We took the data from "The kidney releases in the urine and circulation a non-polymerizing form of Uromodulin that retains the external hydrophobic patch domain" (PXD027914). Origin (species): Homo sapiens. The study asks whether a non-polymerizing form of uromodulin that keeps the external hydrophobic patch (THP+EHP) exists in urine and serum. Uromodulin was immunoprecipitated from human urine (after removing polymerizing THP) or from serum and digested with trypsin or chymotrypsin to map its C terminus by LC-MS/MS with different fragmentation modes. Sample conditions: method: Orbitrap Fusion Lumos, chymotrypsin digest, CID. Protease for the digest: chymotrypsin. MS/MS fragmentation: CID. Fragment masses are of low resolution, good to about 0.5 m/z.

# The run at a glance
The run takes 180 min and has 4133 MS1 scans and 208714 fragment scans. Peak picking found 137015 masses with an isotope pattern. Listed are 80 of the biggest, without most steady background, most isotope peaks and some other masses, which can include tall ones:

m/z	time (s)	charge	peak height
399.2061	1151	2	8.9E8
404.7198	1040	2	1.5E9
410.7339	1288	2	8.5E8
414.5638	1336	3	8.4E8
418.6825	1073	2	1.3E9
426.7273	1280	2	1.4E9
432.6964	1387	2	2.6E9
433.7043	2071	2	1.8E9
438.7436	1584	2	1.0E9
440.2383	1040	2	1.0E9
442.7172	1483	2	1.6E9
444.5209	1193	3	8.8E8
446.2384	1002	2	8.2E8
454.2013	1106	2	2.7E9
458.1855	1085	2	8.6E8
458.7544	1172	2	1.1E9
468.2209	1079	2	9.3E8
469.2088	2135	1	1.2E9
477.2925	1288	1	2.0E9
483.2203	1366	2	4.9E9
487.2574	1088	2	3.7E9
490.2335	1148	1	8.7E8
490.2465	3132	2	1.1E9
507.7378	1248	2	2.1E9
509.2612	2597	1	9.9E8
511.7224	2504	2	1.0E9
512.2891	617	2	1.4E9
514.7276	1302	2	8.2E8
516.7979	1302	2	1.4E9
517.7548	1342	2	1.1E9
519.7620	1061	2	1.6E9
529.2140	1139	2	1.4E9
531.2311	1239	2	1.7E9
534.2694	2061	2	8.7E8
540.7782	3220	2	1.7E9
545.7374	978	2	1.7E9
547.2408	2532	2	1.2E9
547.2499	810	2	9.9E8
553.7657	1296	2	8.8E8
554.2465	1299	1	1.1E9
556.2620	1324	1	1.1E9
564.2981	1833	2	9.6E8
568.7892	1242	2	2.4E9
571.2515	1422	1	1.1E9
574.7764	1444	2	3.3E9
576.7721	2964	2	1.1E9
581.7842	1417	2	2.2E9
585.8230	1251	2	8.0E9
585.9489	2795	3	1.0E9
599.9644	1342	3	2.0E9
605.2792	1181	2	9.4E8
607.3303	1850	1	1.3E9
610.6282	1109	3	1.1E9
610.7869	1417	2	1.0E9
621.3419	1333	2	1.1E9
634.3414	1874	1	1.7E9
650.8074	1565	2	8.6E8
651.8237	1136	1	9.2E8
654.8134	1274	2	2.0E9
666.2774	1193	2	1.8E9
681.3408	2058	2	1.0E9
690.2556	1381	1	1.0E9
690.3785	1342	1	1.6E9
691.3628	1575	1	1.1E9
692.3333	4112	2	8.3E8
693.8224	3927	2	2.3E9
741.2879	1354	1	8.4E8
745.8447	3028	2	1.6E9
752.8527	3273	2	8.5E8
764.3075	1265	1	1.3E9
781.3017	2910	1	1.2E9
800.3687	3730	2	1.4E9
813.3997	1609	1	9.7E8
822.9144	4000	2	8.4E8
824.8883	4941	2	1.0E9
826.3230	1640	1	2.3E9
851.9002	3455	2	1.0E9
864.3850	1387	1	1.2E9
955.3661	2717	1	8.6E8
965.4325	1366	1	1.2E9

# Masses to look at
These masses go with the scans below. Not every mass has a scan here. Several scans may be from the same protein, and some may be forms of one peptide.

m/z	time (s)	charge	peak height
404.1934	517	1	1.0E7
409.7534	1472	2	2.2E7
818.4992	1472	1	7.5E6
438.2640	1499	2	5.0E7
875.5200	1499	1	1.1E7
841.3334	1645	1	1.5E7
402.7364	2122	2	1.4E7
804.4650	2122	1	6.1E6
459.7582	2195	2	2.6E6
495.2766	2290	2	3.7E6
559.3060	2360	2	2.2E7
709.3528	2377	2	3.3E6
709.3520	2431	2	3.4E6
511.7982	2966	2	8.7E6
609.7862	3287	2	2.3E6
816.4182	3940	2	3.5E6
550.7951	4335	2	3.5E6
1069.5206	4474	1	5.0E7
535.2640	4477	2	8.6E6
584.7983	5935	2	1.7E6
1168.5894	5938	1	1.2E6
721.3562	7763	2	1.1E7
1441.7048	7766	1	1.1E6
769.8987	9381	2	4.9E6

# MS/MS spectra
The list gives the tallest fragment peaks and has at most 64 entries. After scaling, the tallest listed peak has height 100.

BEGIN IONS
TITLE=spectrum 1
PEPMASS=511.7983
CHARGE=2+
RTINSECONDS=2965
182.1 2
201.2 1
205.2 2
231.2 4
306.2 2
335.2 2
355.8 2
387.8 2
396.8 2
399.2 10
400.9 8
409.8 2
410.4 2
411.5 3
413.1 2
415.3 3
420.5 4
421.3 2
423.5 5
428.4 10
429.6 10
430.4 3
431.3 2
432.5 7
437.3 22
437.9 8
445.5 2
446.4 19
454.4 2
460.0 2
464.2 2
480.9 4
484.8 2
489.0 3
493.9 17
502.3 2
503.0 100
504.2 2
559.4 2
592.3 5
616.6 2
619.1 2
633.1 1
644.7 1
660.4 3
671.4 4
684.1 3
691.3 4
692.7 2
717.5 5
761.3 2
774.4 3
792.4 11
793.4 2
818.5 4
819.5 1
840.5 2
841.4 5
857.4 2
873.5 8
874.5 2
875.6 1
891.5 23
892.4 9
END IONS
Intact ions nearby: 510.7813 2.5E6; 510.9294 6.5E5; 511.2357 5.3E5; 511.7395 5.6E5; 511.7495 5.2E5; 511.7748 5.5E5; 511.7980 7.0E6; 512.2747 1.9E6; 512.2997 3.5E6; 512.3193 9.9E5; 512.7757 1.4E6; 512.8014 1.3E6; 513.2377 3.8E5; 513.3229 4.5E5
First choice: FGTGTKVTVL
Confidence in the match: high
Source protein: Immunoglobulin lambda-1 light chain (P0DOX8) (or a close relative)
Peak assignments:
231.2 → y2
306.2 → b3
400.9 → y8-H2O++
446.4 → b9++
464.2 → b5
503.0 → precursor-H2O++
592.3 → b6
660.4 → y6
691.3 → b7
717.5 → y7
774.4 → b8-H2O
792.4 → b8
793.4 → b8 iso1
818.5 → y8
819.5 → y8 iso1
857.4 → y9-H2O
873.5 → b9-H2O
891.5 → b9
892.4 → b9 iso1

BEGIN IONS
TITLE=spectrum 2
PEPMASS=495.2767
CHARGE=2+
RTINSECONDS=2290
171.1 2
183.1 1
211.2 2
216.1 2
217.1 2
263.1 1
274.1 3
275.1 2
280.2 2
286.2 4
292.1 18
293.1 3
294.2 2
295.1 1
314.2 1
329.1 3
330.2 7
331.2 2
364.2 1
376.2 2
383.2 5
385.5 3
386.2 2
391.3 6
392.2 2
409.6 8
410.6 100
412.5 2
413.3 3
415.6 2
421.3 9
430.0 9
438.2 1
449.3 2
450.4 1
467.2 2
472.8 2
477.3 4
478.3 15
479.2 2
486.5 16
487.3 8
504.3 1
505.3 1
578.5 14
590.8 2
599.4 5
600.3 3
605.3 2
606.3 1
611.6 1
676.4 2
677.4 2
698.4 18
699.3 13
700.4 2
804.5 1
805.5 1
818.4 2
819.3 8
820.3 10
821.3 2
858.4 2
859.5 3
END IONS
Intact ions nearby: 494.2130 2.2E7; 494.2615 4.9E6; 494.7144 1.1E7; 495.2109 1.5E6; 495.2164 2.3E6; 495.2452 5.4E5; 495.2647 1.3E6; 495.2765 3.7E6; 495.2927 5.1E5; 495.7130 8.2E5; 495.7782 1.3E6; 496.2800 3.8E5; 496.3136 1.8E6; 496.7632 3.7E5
First choice: ANKATLVC(+57.02)L
Confidence in the match: high
Source protein: Immunoglobulin lambda-1 light chain (P0DOX8) (or a close relative)
Peak assignments:
274.1 → y2-H2O
286.2 → a3
292.1 → y2
391.3 → y3
392.2 → y3 iso1
430.0 → b8++
486.5 → precursor-H2O++
599.4 → b6
698.4 → b7
858.4 → b8

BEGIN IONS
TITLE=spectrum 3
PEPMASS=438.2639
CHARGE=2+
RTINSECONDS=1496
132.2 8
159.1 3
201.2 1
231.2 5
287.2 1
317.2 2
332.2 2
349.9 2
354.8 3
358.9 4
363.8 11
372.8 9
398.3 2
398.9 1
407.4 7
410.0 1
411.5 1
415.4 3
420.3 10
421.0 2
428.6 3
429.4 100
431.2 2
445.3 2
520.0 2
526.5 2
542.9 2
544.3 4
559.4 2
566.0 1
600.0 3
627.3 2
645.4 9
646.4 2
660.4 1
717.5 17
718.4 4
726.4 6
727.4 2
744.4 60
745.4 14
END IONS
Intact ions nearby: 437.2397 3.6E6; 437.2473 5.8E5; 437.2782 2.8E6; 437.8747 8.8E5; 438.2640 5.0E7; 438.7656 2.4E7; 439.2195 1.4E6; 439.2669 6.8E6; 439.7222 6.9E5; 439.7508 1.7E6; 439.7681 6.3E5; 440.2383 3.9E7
Compared with scan 1, the neutral mass is about 147.07 Da lighter. The peaks in common include scan 1's y2 and y7. Moved by the same mass: scan 1's b3 to 159.1 (b2 here), b5 to 317.2 (b4 here), b6 to 445.3 (b5 here), b7 to 544.3 (b6 here), b8 to 645.4 (b7 here).
First choice: GTGTKVTVL
Confidence in the match: high
Source protein: Immunoglobulin lambda-1 light chain (P0DOX8) (or a close relative)
Peak assignments:
132.2 → y1
159.1 → b2
231.2 → y2
317.2 → b4
363.8 → b8-H2O++
372.8 → b8++
429.4 → precursor-H2O++
445.3 → b5
544.3 → b6
559.4 → y5
645.4 → b7
646.4 → b7 iso1
717.5 → y7
718.4 → y7 iso1
726.4 → b8-H2O
744.4 → b8
745.4 → b8 iso1

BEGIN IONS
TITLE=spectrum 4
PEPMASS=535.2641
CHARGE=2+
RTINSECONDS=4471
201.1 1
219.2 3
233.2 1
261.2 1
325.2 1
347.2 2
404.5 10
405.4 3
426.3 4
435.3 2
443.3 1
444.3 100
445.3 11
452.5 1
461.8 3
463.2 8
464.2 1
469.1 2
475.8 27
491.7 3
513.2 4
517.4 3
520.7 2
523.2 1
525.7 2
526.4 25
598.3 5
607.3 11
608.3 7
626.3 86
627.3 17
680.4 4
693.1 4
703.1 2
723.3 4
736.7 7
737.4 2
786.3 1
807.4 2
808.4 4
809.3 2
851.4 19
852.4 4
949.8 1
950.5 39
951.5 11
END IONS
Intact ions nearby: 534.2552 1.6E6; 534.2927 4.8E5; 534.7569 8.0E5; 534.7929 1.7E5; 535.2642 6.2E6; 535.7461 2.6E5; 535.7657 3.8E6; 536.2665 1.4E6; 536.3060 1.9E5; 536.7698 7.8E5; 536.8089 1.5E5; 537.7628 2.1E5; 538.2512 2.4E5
First choice: ISDFYPGAVT
Confidence in the match: high
Source protein: Immunoglobulin lambda-1 light chain (P0DOX8) (or a close relative)
Peak assignments:
219.2 → y2
347.2 → y4
426.3 → y5-H2O
444.3 → y5
463.2 → b4
464.2 → b4 iso1
526.4 → precursor-H2O++
598.3 → a5
607.3 → y6
626.3 → b5
627.3 → b5 iso1
723.3 → b6
851.4 → b8
852.4 → b8 iso1
950.5 → b9
951.5 → b9 iso1

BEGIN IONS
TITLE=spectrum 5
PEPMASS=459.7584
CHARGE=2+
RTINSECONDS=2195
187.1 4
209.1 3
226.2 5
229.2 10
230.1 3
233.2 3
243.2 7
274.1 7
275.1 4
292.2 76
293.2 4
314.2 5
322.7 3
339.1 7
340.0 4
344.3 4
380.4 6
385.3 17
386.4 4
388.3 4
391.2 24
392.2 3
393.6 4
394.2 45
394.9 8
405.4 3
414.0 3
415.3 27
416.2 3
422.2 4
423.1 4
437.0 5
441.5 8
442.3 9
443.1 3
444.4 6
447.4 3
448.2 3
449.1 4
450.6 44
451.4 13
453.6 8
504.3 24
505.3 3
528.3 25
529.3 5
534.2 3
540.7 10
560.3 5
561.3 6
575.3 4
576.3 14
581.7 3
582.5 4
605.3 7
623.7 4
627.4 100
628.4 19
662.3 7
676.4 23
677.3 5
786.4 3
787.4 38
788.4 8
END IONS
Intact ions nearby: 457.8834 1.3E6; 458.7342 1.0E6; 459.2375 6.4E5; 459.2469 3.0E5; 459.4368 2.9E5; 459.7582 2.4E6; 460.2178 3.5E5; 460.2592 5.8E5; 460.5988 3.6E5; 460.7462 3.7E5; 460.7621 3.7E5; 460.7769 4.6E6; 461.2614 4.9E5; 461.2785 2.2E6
Compared with scan 2, the neutral mass is about 71.04 Da lighter. Shared peaks include scan 2's y2 and y3. Shifted by that mass, divided by the ion's charge: that scan's b6 to 528.3 (b5 here), b7 to 627.4 (b6 here), b8 to 787.4 (b7 here), b8++ to 394.2 (b7++ here).
First choice: NKATLVC(+57.02)L
Confidence in the match: high
Source protein: Immunoglobulin lambda-1 light chain (P0DOX8) (or a close relative)
Peak assignments:
226.2 → b2-NH3
243.2 → b2
274.1 → y2-H2O
292.2 → y2
314.2 → b3
391.2 → y3
392.2 → y3 iso1
394.2 → b7++
415.3 → b4
416.2 → b4 iso1
450.6 → precursor-H2O++
504.3 → y4
505.3 → y4 iso1
528.3 → b5
529.3 → b5 iso1
605.3 → y5
627.4 → b6
628.4 → b6 iso1
676.4 → y6
677.3 → y6 iso1
786.4 → y7-H2O
787.4 → b7
788.4 → b7 iso1

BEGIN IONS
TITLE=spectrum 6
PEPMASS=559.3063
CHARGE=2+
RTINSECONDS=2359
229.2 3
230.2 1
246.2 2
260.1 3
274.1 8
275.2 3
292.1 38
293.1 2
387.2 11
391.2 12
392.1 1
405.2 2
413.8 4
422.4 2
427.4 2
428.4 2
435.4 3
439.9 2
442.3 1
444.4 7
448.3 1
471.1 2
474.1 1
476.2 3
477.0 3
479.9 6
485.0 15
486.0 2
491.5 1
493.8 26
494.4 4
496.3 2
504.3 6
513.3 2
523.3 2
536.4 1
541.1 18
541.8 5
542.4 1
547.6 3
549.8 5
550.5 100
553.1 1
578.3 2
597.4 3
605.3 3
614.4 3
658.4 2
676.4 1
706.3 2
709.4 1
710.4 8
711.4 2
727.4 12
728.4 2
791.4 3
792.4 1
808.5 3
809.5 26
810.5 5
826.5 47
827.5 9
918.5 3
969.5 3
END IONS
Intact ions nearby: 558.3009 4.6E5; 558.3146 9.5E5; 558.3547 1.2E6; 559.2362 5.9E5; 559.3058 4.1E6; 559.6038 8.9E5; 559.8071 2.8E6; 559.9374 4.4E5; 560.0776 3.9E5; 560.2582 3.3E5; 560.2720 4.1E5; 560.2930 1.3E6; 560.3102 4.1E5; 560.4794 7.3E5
Relative to scan 2, this peptide measures about 128.06 Da heavier. The peaks in common include scan 2's y2 and y3. Moved by the same mass, divided by the ion's charge: scan 2's b6 to 727.4 (b7 here), b7 to 826.5 (b8 here), b8++ to 493.8 (b9++ here).
First choice: QANKATLVC(+57.02)L
Confidence in the match: high
Source protein: Immunoglobulin lambda-1 light chain (P0DOX8) (or a close relative)
Peak assignments:
274.1 → y2-H2O
292.1 → y2
391.2 → y3
392.1 → y3 iso1
485.0 → b9-H2O++
493.8 → b9++
496.3 → b5-NH3
504.3 → y4
513.3 → b5
550.5 → precursor-H2O++
597.4 → b6-NH3
605.3 → y5
614.4 → b6
710.4 → b7-NH3
711.4 → b7-NH3 iso1
727.4 → b7
728.4 → b7 iso1
808.5 → b8-H2O
809.5 → b8-NH3
810.5 → b8-NH3 iso1
826.5 → b8
827.5 → b8 iso1
918.5 → y8
969.5 → b9-NH3

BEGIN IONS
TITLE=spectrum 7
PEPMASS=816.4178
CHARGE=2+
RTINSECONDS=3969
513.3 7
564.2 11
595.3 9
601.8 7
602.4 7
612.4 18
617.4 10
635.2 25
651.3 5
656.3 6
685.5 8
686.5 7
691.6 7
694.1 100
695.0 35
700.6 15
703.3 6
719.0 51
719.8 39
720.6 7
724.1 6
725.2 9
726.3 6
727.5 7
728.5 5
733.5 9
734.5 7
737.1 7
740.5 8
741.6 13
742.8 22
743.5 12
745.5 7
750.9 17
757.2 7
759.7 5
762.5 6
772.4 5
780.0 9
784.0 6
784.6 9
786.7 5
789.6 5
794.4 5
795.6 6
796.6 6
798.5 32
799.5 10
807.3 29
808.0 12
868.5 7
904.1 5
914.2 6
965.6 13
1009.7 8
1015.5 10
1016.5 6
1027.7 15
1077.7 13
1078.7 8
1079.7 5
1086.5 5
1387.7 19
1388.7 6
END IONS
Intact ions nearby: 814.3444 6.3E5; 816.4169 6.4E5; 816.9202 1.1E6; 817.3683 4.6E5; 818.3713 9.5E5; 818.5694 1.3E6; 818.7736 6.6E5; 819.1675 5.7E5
First choice: FPPSSEELQANKATL
Confidence in the match: high
Source protein: Immunoglobulin lambda-1 light chain (P0DOX8) (or a close relative)
Peak assignments:
602.4 → y11++
617.4 → y6
685.5 → y13-H2O++
694.1 → y13++
700.6 → b13++
727.5 → y7-H2O
742.8 → y14++
745.5 → y7
750.9 → b14++
807.3 → precursor-H2O++
1015.5 → b9
1016.5 → b9 iso1
1086.5 → b10
1387.7 → y13
1388.7 → y13 iso1

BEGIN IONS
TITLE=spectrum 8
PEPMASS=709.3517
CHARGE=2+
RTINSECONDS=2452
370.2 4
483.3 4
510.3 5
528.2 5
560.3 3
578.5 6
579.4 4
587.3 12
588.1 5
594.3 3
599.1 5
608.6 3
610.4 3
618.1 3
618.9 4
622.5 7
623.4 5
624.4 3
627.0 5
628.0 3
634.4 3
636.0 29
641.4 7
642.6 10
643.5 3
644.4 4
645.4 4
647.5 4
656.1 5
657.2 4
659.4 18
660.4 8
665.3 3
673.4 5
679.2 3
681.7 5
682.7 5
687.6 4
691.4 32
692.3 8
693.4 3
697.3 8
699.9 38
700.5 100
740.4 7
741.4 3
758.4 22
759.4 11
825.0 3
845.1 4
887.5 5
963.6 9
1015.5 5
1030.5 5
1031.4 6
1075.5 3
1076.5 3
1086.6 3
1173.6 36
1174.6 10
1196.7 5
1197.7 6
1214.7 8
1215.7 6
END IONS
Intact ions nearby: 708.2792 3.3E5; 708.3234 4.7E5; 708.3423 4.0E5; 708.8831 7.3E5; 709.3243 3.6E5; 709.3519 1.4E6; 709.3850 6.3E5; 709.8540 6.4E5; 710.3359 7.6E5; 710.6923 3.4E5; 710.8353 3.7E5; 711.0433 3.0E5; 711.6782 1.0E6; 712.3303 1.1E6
Against scan 7, the neutral mass is about 214.13 Da lighter. The peaks in common include that scan's b9 and b10. Shifted by that mass, divided by the ion's charge: that scan's y13 to 1173.6 (y11 here), y13++ to 587.3 (y11++ here), y14++ to 636.0 (y12++ here).
First choice: FPPSSEELQANKA
Confidence in the match: medium
Other contenders: FPPSSELEQANKA - very low
The peaks leave doubt about the order of one residue pair.
Source protein: Immunoglobulin lambda-1 light chain (P0DOX8) (or a close relative), if the peptide is right
Peak assignments (first sequence):
587.3 → y11++
636.0 → y12++
644.4 → y6
700.5 → precursor-H2O++
887.5 → b8
1015.5 → b9
1076.5 → y10
1086.6 → b10
1173.6 → y11
1174.6 → y11 iso1

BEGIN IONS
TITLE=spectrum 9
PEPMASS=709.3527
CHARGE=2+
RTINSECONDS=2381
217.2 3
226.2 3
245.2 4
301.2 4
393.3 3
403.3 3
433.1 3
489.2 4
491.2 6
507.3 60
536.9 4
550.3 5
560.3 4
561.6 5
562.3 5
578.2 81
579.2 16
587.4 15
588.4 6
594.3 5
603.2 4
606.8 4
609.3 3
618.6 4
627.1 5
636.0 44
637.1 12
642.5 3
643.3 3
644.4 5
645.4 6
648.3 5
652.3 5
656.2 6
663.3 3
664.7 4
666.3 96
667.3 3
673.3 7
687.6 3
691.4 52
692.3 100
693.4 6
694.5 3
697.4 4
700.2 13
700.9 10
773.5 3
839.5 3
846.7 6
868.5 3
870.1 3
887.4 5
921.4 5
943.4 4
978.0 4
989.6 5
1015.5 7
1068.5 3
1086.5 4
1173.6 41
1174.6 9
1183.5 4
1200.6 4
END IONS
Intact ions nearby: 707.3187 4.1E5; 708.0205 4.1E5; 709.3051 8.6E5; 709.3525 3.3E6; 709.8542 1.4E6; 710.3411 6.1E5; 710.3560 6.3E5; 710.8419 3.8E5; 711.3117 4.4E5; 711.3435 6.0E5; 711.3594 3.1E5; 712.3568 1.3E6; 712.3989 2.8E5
Relative to scan 7, the neutral mass is about 214.13 Da lighter. Shared peaks include that scan's b9 and b10. Moved by the same mass, divided by the ion's charge: scan 7's y6 to 403.3 (y4 here), y13 to 1173.6 (y11 here), y13++ to 587.4 (y11++ here), y14++ to 636.0 (y12++ here).
First choice: FPPSSEELQANKA
Confidence in the match: high
Source protein: Immunoglobulin lambda-1 light chain (P0DOX8) (or a close relative)
Peak assignments:
217.2 → a2
245.2 → b2
403.3 → y4
587.4 → y11++
636.0 → y12++
644.4 → y6
645.4 → b6
700.2 → precursor-H2O++
773.5 → y7
887.4 → b8
989.6 → y9
1015.5 → b9
1068.5 → b10-H2O
1086.5 → b10
1173.6 → y11
1174.6 → y11 iso1
1183.5 → b11-NH3
1200.6 → b11

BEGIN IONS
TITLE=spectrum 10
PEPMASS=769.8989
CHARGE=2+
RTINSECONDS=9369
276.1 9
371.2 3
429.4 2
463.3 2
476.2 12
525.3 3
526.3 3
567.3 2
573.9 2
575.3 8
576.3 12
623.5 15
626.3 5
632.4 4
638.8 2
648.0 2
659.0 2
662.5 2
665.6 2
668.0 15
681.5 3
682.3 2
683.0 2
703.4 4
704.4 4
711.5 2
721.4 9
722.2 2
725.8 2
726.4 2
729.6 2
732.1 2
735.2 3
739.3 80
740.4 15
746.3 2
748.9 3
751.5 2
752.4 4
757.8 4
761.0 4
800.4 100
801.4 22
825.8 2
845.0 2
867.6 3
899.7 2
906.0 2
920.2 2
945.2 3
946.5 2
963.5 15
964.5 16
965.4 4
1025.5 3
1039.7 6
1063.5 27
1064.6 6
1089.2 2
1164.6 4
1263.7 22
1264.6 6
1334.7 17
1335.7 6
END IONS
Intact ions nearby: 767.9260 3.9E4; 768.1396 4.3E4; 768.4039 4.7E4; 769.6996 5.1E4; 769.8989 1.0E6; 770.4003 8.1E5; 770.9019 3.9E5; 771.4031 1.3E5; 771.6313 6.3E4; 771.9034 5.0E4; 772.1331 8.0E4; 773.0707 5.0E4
First choice: LISDFYPGAVTVAW
Confidence in the match: high
Source protein: Immunoglobulin lambda-1 light chain (P0DOX8) (or a close relative)
Peak assignments:
276.1 → y2
476.2 → y4
575.3 → y5
576.3 → b5
703.4 → y7
721.4 → b6-H2O
722.2 → b6-H2O iso1
739.3 → b6
740.4 → b6 iso1
761.0 → precursor-H2O++
800.4 → y8
801.4 → y8 iso1
963.5 → y9
964.5 → b9
965.4 → b9 iso1
1063.5 → b10
1064.6 → b10 iso1
1164.6 → b11
1263.7 → b12
1264.6 → b12 iso1
1334.7 → b13
1335.7 → b13 iso1

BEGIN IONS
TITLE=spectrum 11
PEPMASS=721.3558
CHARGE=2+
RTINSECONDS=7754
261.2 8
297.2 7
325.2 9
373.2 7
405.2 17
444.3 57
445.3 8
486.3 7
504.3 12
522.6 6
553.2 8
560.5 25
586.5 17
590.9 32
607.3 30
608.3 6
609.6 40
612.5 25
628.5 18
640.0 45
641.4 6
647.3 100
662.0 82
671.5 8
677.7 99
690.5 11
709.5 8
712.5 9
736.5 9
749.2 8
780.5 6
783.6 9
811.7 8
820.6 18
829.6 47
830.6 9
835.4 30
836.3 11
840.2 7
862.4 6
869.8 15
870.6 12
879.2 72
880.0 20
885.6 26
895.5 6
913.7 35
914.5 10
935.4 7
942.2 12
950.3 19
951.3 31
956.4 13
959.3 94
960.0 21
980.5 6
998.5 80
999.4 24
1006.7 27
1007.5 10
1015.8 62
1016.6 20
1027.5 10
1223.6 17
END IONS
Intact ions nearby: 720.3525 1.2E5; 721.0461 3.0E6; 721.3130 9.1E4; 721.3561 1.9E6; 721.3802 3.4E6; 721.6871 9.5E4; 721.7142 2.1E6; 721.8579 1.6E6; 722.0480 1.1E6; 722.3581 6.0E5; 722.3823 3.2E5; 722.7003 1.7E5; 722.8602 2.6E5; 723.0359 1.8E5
Compared with scan 4, the neutral mass is about 372.18 Da heavier. Shared peaks include scan 4's y5 and y6. Moved by the same mass: scan 4's b4 to 835.4 (b7 here), b5 to 998.5 (b8 here), b8 to 1223.6 (b11 here).
First choice: VC(+57.02)LISDFYPGAVT
Confidence in the match: fairly high
Source protein: Immunoglobulin lambda-1 light chain (P0DOX8) (or a close relative)
Peak assignments:
373.2 → b3
444.3 → y5
445.3 → y5 iso1
486.3 → b4
607.3 → y6
608.3 → y6 iso1
712.5 → precursor-H2O++
835.4 → b7
836.3 → b7 iso1
956.4 → y9
980.5 → b8-H2O
998.5 → b8
999.4 → b8 iso1
1223.6 → b11

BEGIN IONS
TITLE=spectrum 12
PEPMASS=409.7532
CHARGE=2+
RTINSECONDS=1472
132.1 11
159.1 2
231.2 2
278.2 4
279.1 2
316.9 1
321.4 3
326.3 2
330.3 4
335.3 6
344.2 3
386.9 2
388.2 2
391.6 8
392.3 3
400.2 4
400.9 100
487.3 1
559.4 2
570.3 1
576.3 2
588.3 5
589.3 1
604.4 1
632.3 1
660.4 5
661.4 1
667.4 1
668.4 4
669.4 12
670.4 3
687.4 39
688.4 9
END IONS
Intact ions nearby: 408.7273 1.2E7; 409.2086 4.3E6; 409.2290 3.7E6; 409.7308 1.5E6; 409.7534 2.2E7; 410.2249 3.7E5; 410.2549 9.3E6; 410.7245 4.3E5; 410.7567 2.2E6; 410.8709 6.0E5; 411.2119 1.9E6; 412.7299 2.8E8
Compared with scan 3, this peptide measures about 57.02 Da lighter. Shared peaks include that scan's y1 and y2. Shifted by that mass, divided by the ion's charge: that scan's b5 to 388.2 (b4 here), b6 to 487.3 (b5 here), b7 to 588.3 (b6 here), b8 to 687.4 (b7 here), b8++ to 344.2 (b7++ here).
First choice: TGTKVTVL
Confidence in the match: high
Source protein: Immunoglobulin lambda-1 light chain (P0DOX8) (or a close relative)
Peak assignments:
132.1 → y1
231.2 → y2
344.2 → b7++
388.2 → b4
400.9 → precursor-H2O++
487.3 → b5
588.3 → b6
589.3 → b6 iso1
660.4 → y6
661.4 → y6 iso1
669.4 → b7-H2O
687.4 → b7
688.4 → b7 iso1

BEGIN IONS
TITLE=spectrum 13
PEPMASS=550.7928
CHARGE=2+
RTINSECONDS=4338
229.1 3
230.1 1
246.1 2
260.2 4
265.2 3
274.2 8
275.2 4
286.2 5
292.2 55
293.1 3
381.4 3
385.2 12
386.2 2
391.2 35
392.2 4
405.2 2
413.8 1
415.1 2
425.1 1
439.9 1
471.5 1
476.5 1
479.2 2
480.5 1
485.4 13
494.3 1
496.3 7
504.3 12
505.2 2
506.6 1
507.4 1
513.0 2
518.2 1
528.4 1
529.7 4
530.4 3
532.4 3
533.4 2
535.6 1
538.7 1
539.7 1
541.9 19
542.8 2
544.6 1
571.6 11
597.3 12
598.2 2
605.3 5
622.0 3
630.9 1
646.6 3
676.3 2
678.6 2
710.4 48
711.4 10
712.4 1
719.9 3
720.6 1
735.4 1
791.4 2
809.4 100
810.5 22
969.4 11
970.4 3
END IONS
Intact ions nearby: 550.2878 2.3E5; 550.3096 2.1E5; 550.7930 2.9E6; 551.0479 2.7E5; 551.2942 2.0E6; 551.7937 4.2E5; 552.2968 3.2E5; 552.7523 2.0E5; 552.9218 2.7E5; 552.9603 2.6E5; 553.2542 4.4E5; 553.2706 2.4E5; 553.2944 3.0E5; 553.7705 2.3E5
Relative to scan 6, this peptide measures about 17.03 Da lighter. The peaks in common include that scan's y2, y3, y4 and y5. Moved by the same mass, divided by the ion's charge: that scan's b5 to 496.3, b6 to 597.3, b7 to 710.4, b8 to 809.4, b9++ to 485.4.
First choice: (-17.03)-QANKATLVC(+57.02)L
Confidence in the match: high
Source protein: Immunoglobulin lambda-1 light chain (P0DOX8) (or a close relative)
Peak assignments:
274.2 → y2-H2O
292.2 → y2
391.2 → y3
392.2 → y3 iso1
485.4 → b9++
496.3 → b5
504.3 → y4
505.2 → y4 iso1
541.9 → precursor-H2O++
597.3 → b6
598.2 → b6 iso1
605.3 → y5
710.4 → b7
711.4 → b7 iso1
809.4 → b8
810.5 → b8 iso1
969.4 → b9
970.4 → b9 iso1

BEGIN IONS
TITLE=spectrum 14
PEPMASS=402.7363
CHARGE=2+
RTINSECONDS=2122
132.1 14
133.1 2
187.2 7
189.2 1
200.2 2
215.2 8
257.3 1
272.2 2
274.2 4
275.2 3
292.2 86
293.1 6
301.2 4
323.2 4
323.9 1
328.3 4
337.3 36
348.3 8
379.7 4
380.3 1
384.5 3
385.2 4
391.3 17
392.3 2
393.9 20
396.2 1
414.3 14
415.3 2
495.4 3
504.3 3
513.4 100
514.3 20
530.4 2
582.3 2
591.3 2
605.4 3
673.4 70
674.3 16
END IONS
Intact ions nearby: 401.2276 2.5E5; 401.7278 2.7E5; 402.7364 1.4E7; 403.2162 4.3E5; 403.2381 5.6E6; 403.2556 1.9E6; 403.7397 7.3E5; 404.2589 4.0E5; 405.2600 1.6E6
Compared with scan 5, this peptide measures about 114.04 Da lighter. Recurring here: scan 5's y2, y3, y4 and y5. Moved by the same mass: scan 5's b3 to 200.2 (b2 here), b4 to 301.2 (b3 here), b5 to 414.3 (b4 here), b6 to 513.4 (b5 here), b7 to 673.4 (b6 here).
First choice: KATLVC(+57.02)L
Confidence in the match: high
Source protein: Immunoglobulin lambda-1 light chain (P0DOX8) (or a close relative)
Peak assignments:
132.1 → y1
200.2 → b2
274.2 → y2-H2O
292.2 → y2
301.2 → b3
337.3 → b6++
391.3 → y3
392.3 → y3 iso1
393.9 → precursor-H2O++
414.3 → b4
415.3 → b4 iso1
495.4 → b5-H2O
504.3 → y4
513.4 → b5
514.3 → b5 iso1
605.4 → y5
673.4 → b6
674.3 → b6 iso1

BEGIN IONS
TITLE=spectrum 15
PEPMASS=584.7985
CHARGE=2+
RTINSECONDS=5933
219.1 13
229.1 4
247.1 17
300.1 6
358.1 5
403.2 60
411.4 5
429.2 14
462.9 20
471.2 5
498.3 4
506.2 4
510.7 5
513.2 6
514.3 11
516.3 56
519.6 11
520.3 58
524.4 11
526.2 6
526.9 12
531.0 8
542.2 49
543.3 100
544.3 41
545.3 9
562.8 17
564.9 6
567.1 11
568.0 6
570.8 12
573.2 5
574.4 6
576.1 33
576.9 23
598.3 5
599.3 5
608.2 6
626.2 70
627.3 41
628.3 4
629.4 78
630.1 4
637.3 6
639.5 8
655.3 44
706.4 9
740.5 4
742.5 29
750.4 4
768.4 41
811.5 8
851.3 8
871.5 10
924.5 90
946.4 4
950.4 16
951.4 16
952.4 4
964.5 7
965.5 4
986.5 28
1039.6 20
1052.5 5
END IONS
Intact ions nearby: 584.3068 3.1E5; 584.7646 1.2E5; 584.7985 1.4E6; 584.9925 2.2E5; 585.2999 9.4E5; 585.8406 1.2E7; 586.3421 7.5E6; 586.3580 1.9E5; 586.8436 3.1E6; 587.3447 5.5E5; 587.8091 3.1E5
Against scan 4, the neutral mass is about 99.07 Da heavier. Recurring here: that scan's b5, b8 and b9. Shifted by that mass: that scan's y5 to 543.3 (y6 here), y6 to 706.4 (y7 here).
First choice: ISDFYPGAVTV
Confidence in the match: fairly high
Source protein: Immunoglobulin lambda-1 light chain (P0DOX8) (or a close relative)
Peak assignments:
219.1 → y2
300.1 → y3-H2O
543.3 → y6
544.3 → y6 iso1
576.1 → precursor-H2O++
598.3 → a5
608.2 → b5-H2O
626.2 → b5
706.4 → y7
851.3 → b8
950.4 → b9

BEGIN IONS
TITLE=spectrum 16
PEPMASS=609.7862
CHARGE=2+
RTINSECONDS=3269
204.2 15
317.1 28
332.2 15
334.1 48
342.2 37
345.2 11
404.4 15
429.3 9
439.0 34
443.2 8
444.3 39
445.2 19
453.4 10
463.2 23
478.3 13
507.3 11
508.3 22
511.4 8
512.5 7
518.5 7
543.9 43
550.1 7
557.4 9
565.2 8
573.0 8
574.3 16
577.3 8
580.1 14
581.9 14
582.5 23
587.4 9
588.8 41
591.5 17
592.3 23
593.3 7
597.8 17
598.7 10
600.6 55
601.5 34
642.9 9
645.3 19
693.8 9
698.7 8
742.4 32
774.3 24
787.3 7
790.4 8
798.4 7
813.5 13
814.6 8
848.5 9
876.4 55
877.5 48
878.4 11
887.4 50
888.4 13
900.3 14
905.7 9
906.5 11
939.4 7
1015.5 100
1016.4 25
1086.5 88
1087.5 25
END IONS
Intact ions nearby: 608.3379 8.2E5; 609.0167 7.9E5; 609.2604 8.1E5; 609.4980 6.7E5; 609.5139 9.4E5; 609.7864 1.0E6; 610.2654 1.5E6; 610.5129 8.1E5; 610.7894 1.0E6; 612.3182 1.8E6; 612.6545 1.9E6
Relative to scan 9, this peptide measures about 199.13 Da lighter. Shared peaks include scan 9's b6, b8, b9 and b10. Moved by the same mass: scan 9's y4 to 204.2 (y2 here), y6 to 445.2 (y4 here), y7 to 574.3 (y5 here), y9 to 790.4 (y7 here).
First choice: FPPSSEELQAN
Confidence in the match: high
Source protein: Immunoglobulin lambda-1 light chain (P0DOX8) (or a close relative)
Peak assignments:
204.2 → y2
332.2 → y3
342.2 → b3
429.3 → b4
445.2 → y4
574.3 → y5
600.6 → precursor-H2O++
645.3 → b6
774.3 → b7
790.4 → y7
887.4 → b8
888.4 → b8 iso1
1015.5 → b9
1016.4 → b9 iso1
1086.5 → b10
1087.5 → b10 iso1

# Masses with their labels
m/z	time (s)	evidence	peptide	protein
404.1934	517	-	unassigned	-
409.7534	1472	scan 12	TGTKVTVL	Immunoglobulin lambda-1 light chain (P0DOX8) (or a close relative)
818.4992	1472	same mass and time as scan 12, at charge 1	TGTKVTVL	Immunoglobulin lambda-1 light chain (P0DOX8) (or a close relative)
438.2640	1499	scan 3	GTGTKVTVL	Immunoglobulin lambda-1 light chain (P0DOX8) (or a close relative)
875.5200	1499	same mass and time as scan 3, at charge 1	GTGTKVTVL	Immunoglobulin lambda-1 light chain (P0DOX8) (or a close relative)
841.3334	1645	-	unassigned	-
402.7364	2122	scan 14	KATLVC(+57.02)L	Immunoglobulin lambda-1 light chain (P0DOX8) (or a close relative)
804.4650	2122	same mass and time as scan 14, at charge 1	KATLVC(+57.02)L	Immunoglobulin lambda-1 light chain (P0DOX8) (or a close relative)
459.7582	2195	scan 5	NKATLVC(+57.02)L	Immunoglobulin lambda-1 light chain (P0DOX8) (or a close relative)
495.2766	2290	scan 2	ANKATLVC(+57.02)L	Immunoglobulin lambda-1 light chain (P0DOX8) (or a close relative)
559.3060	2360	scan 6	QANKATLVC(+57.02)L	Immunoglobulin lambda-1 light chain (P0DOX8) (or a close relative)
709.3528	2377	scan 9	FPPSSEELQANKA	Immunoglobulin lambda-1 light chain (P0DOX8) (or a close relative)
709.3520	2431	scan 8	FPPSSEELQANKA (uncertain)	Immunoglobulin lambda-1 light chain (P0DOX8) (or a close relative), if the peptide is right
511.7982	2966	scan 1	FGTGTKVTVL	Immunoglobulin lambda-1 light chain (P0DOX8) (or a close relative)
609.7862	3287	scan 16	FPPSSEELQAN	Immunoglobulin lambda-1 light chain (P0DOX8) (or a close relative)
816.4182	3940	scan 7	FPPSSEELQANKATL	Immunoglobulin lambda-1 light chain (P0DOX8) (or a close relative)
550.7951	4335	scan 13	(-17.03)-QANKATLVC(+57.02)L	Immunoglobulin lambda-1 light chain (P0DOX8) (or a close relative)
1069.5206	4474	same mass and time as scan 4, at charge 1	ISDFYPGAVT	Immunoglobulin lambda-1 light chain (P0DOX8) (or a close relative)
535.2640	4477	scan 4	ISDFYPGAVT	Immunoglobulin lambda-1 light chain (P0DOX8) (or a close relative)
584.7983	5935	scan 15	ISDFYPGAVTV	Immunoglobulin lambda-1 light chain (P0DOX8) (or a close relative)
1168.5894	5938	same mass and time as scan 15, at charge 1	ISDFYPGAVTV	Immunoglobulin lambda-1 light chain (P0DOX8) (or a close relative)
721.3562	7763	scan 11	VC(+57.02)LISDFYPGAVT	Immunoglobulin lambda-1 light chain (P0DOX8) (or a close relative)
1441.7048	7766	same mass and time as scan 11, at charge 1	VC(+57.02)LISDFYPGAVT	Immunoglobulin lambda-1 light chain (P0DOX8) (or a close relative)
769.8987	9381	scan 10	LISDFYPGAVTVAW	Immunoglobulin lambda-1 light chain (P0DOX8) (or a close relative)

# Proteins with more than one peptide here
- Scans 1, 2, 3, 4, 5, 6, 7, 9, 10, 11, 12, 13, 14, 15 and 16: 14 peptides of Immunoglobulin lambda-1 light chain (P0DOX8). These scans cover residues 101-110 and 122-152 of its 216 residues. Each could also come from a close relative. Scan 8 may belong here too.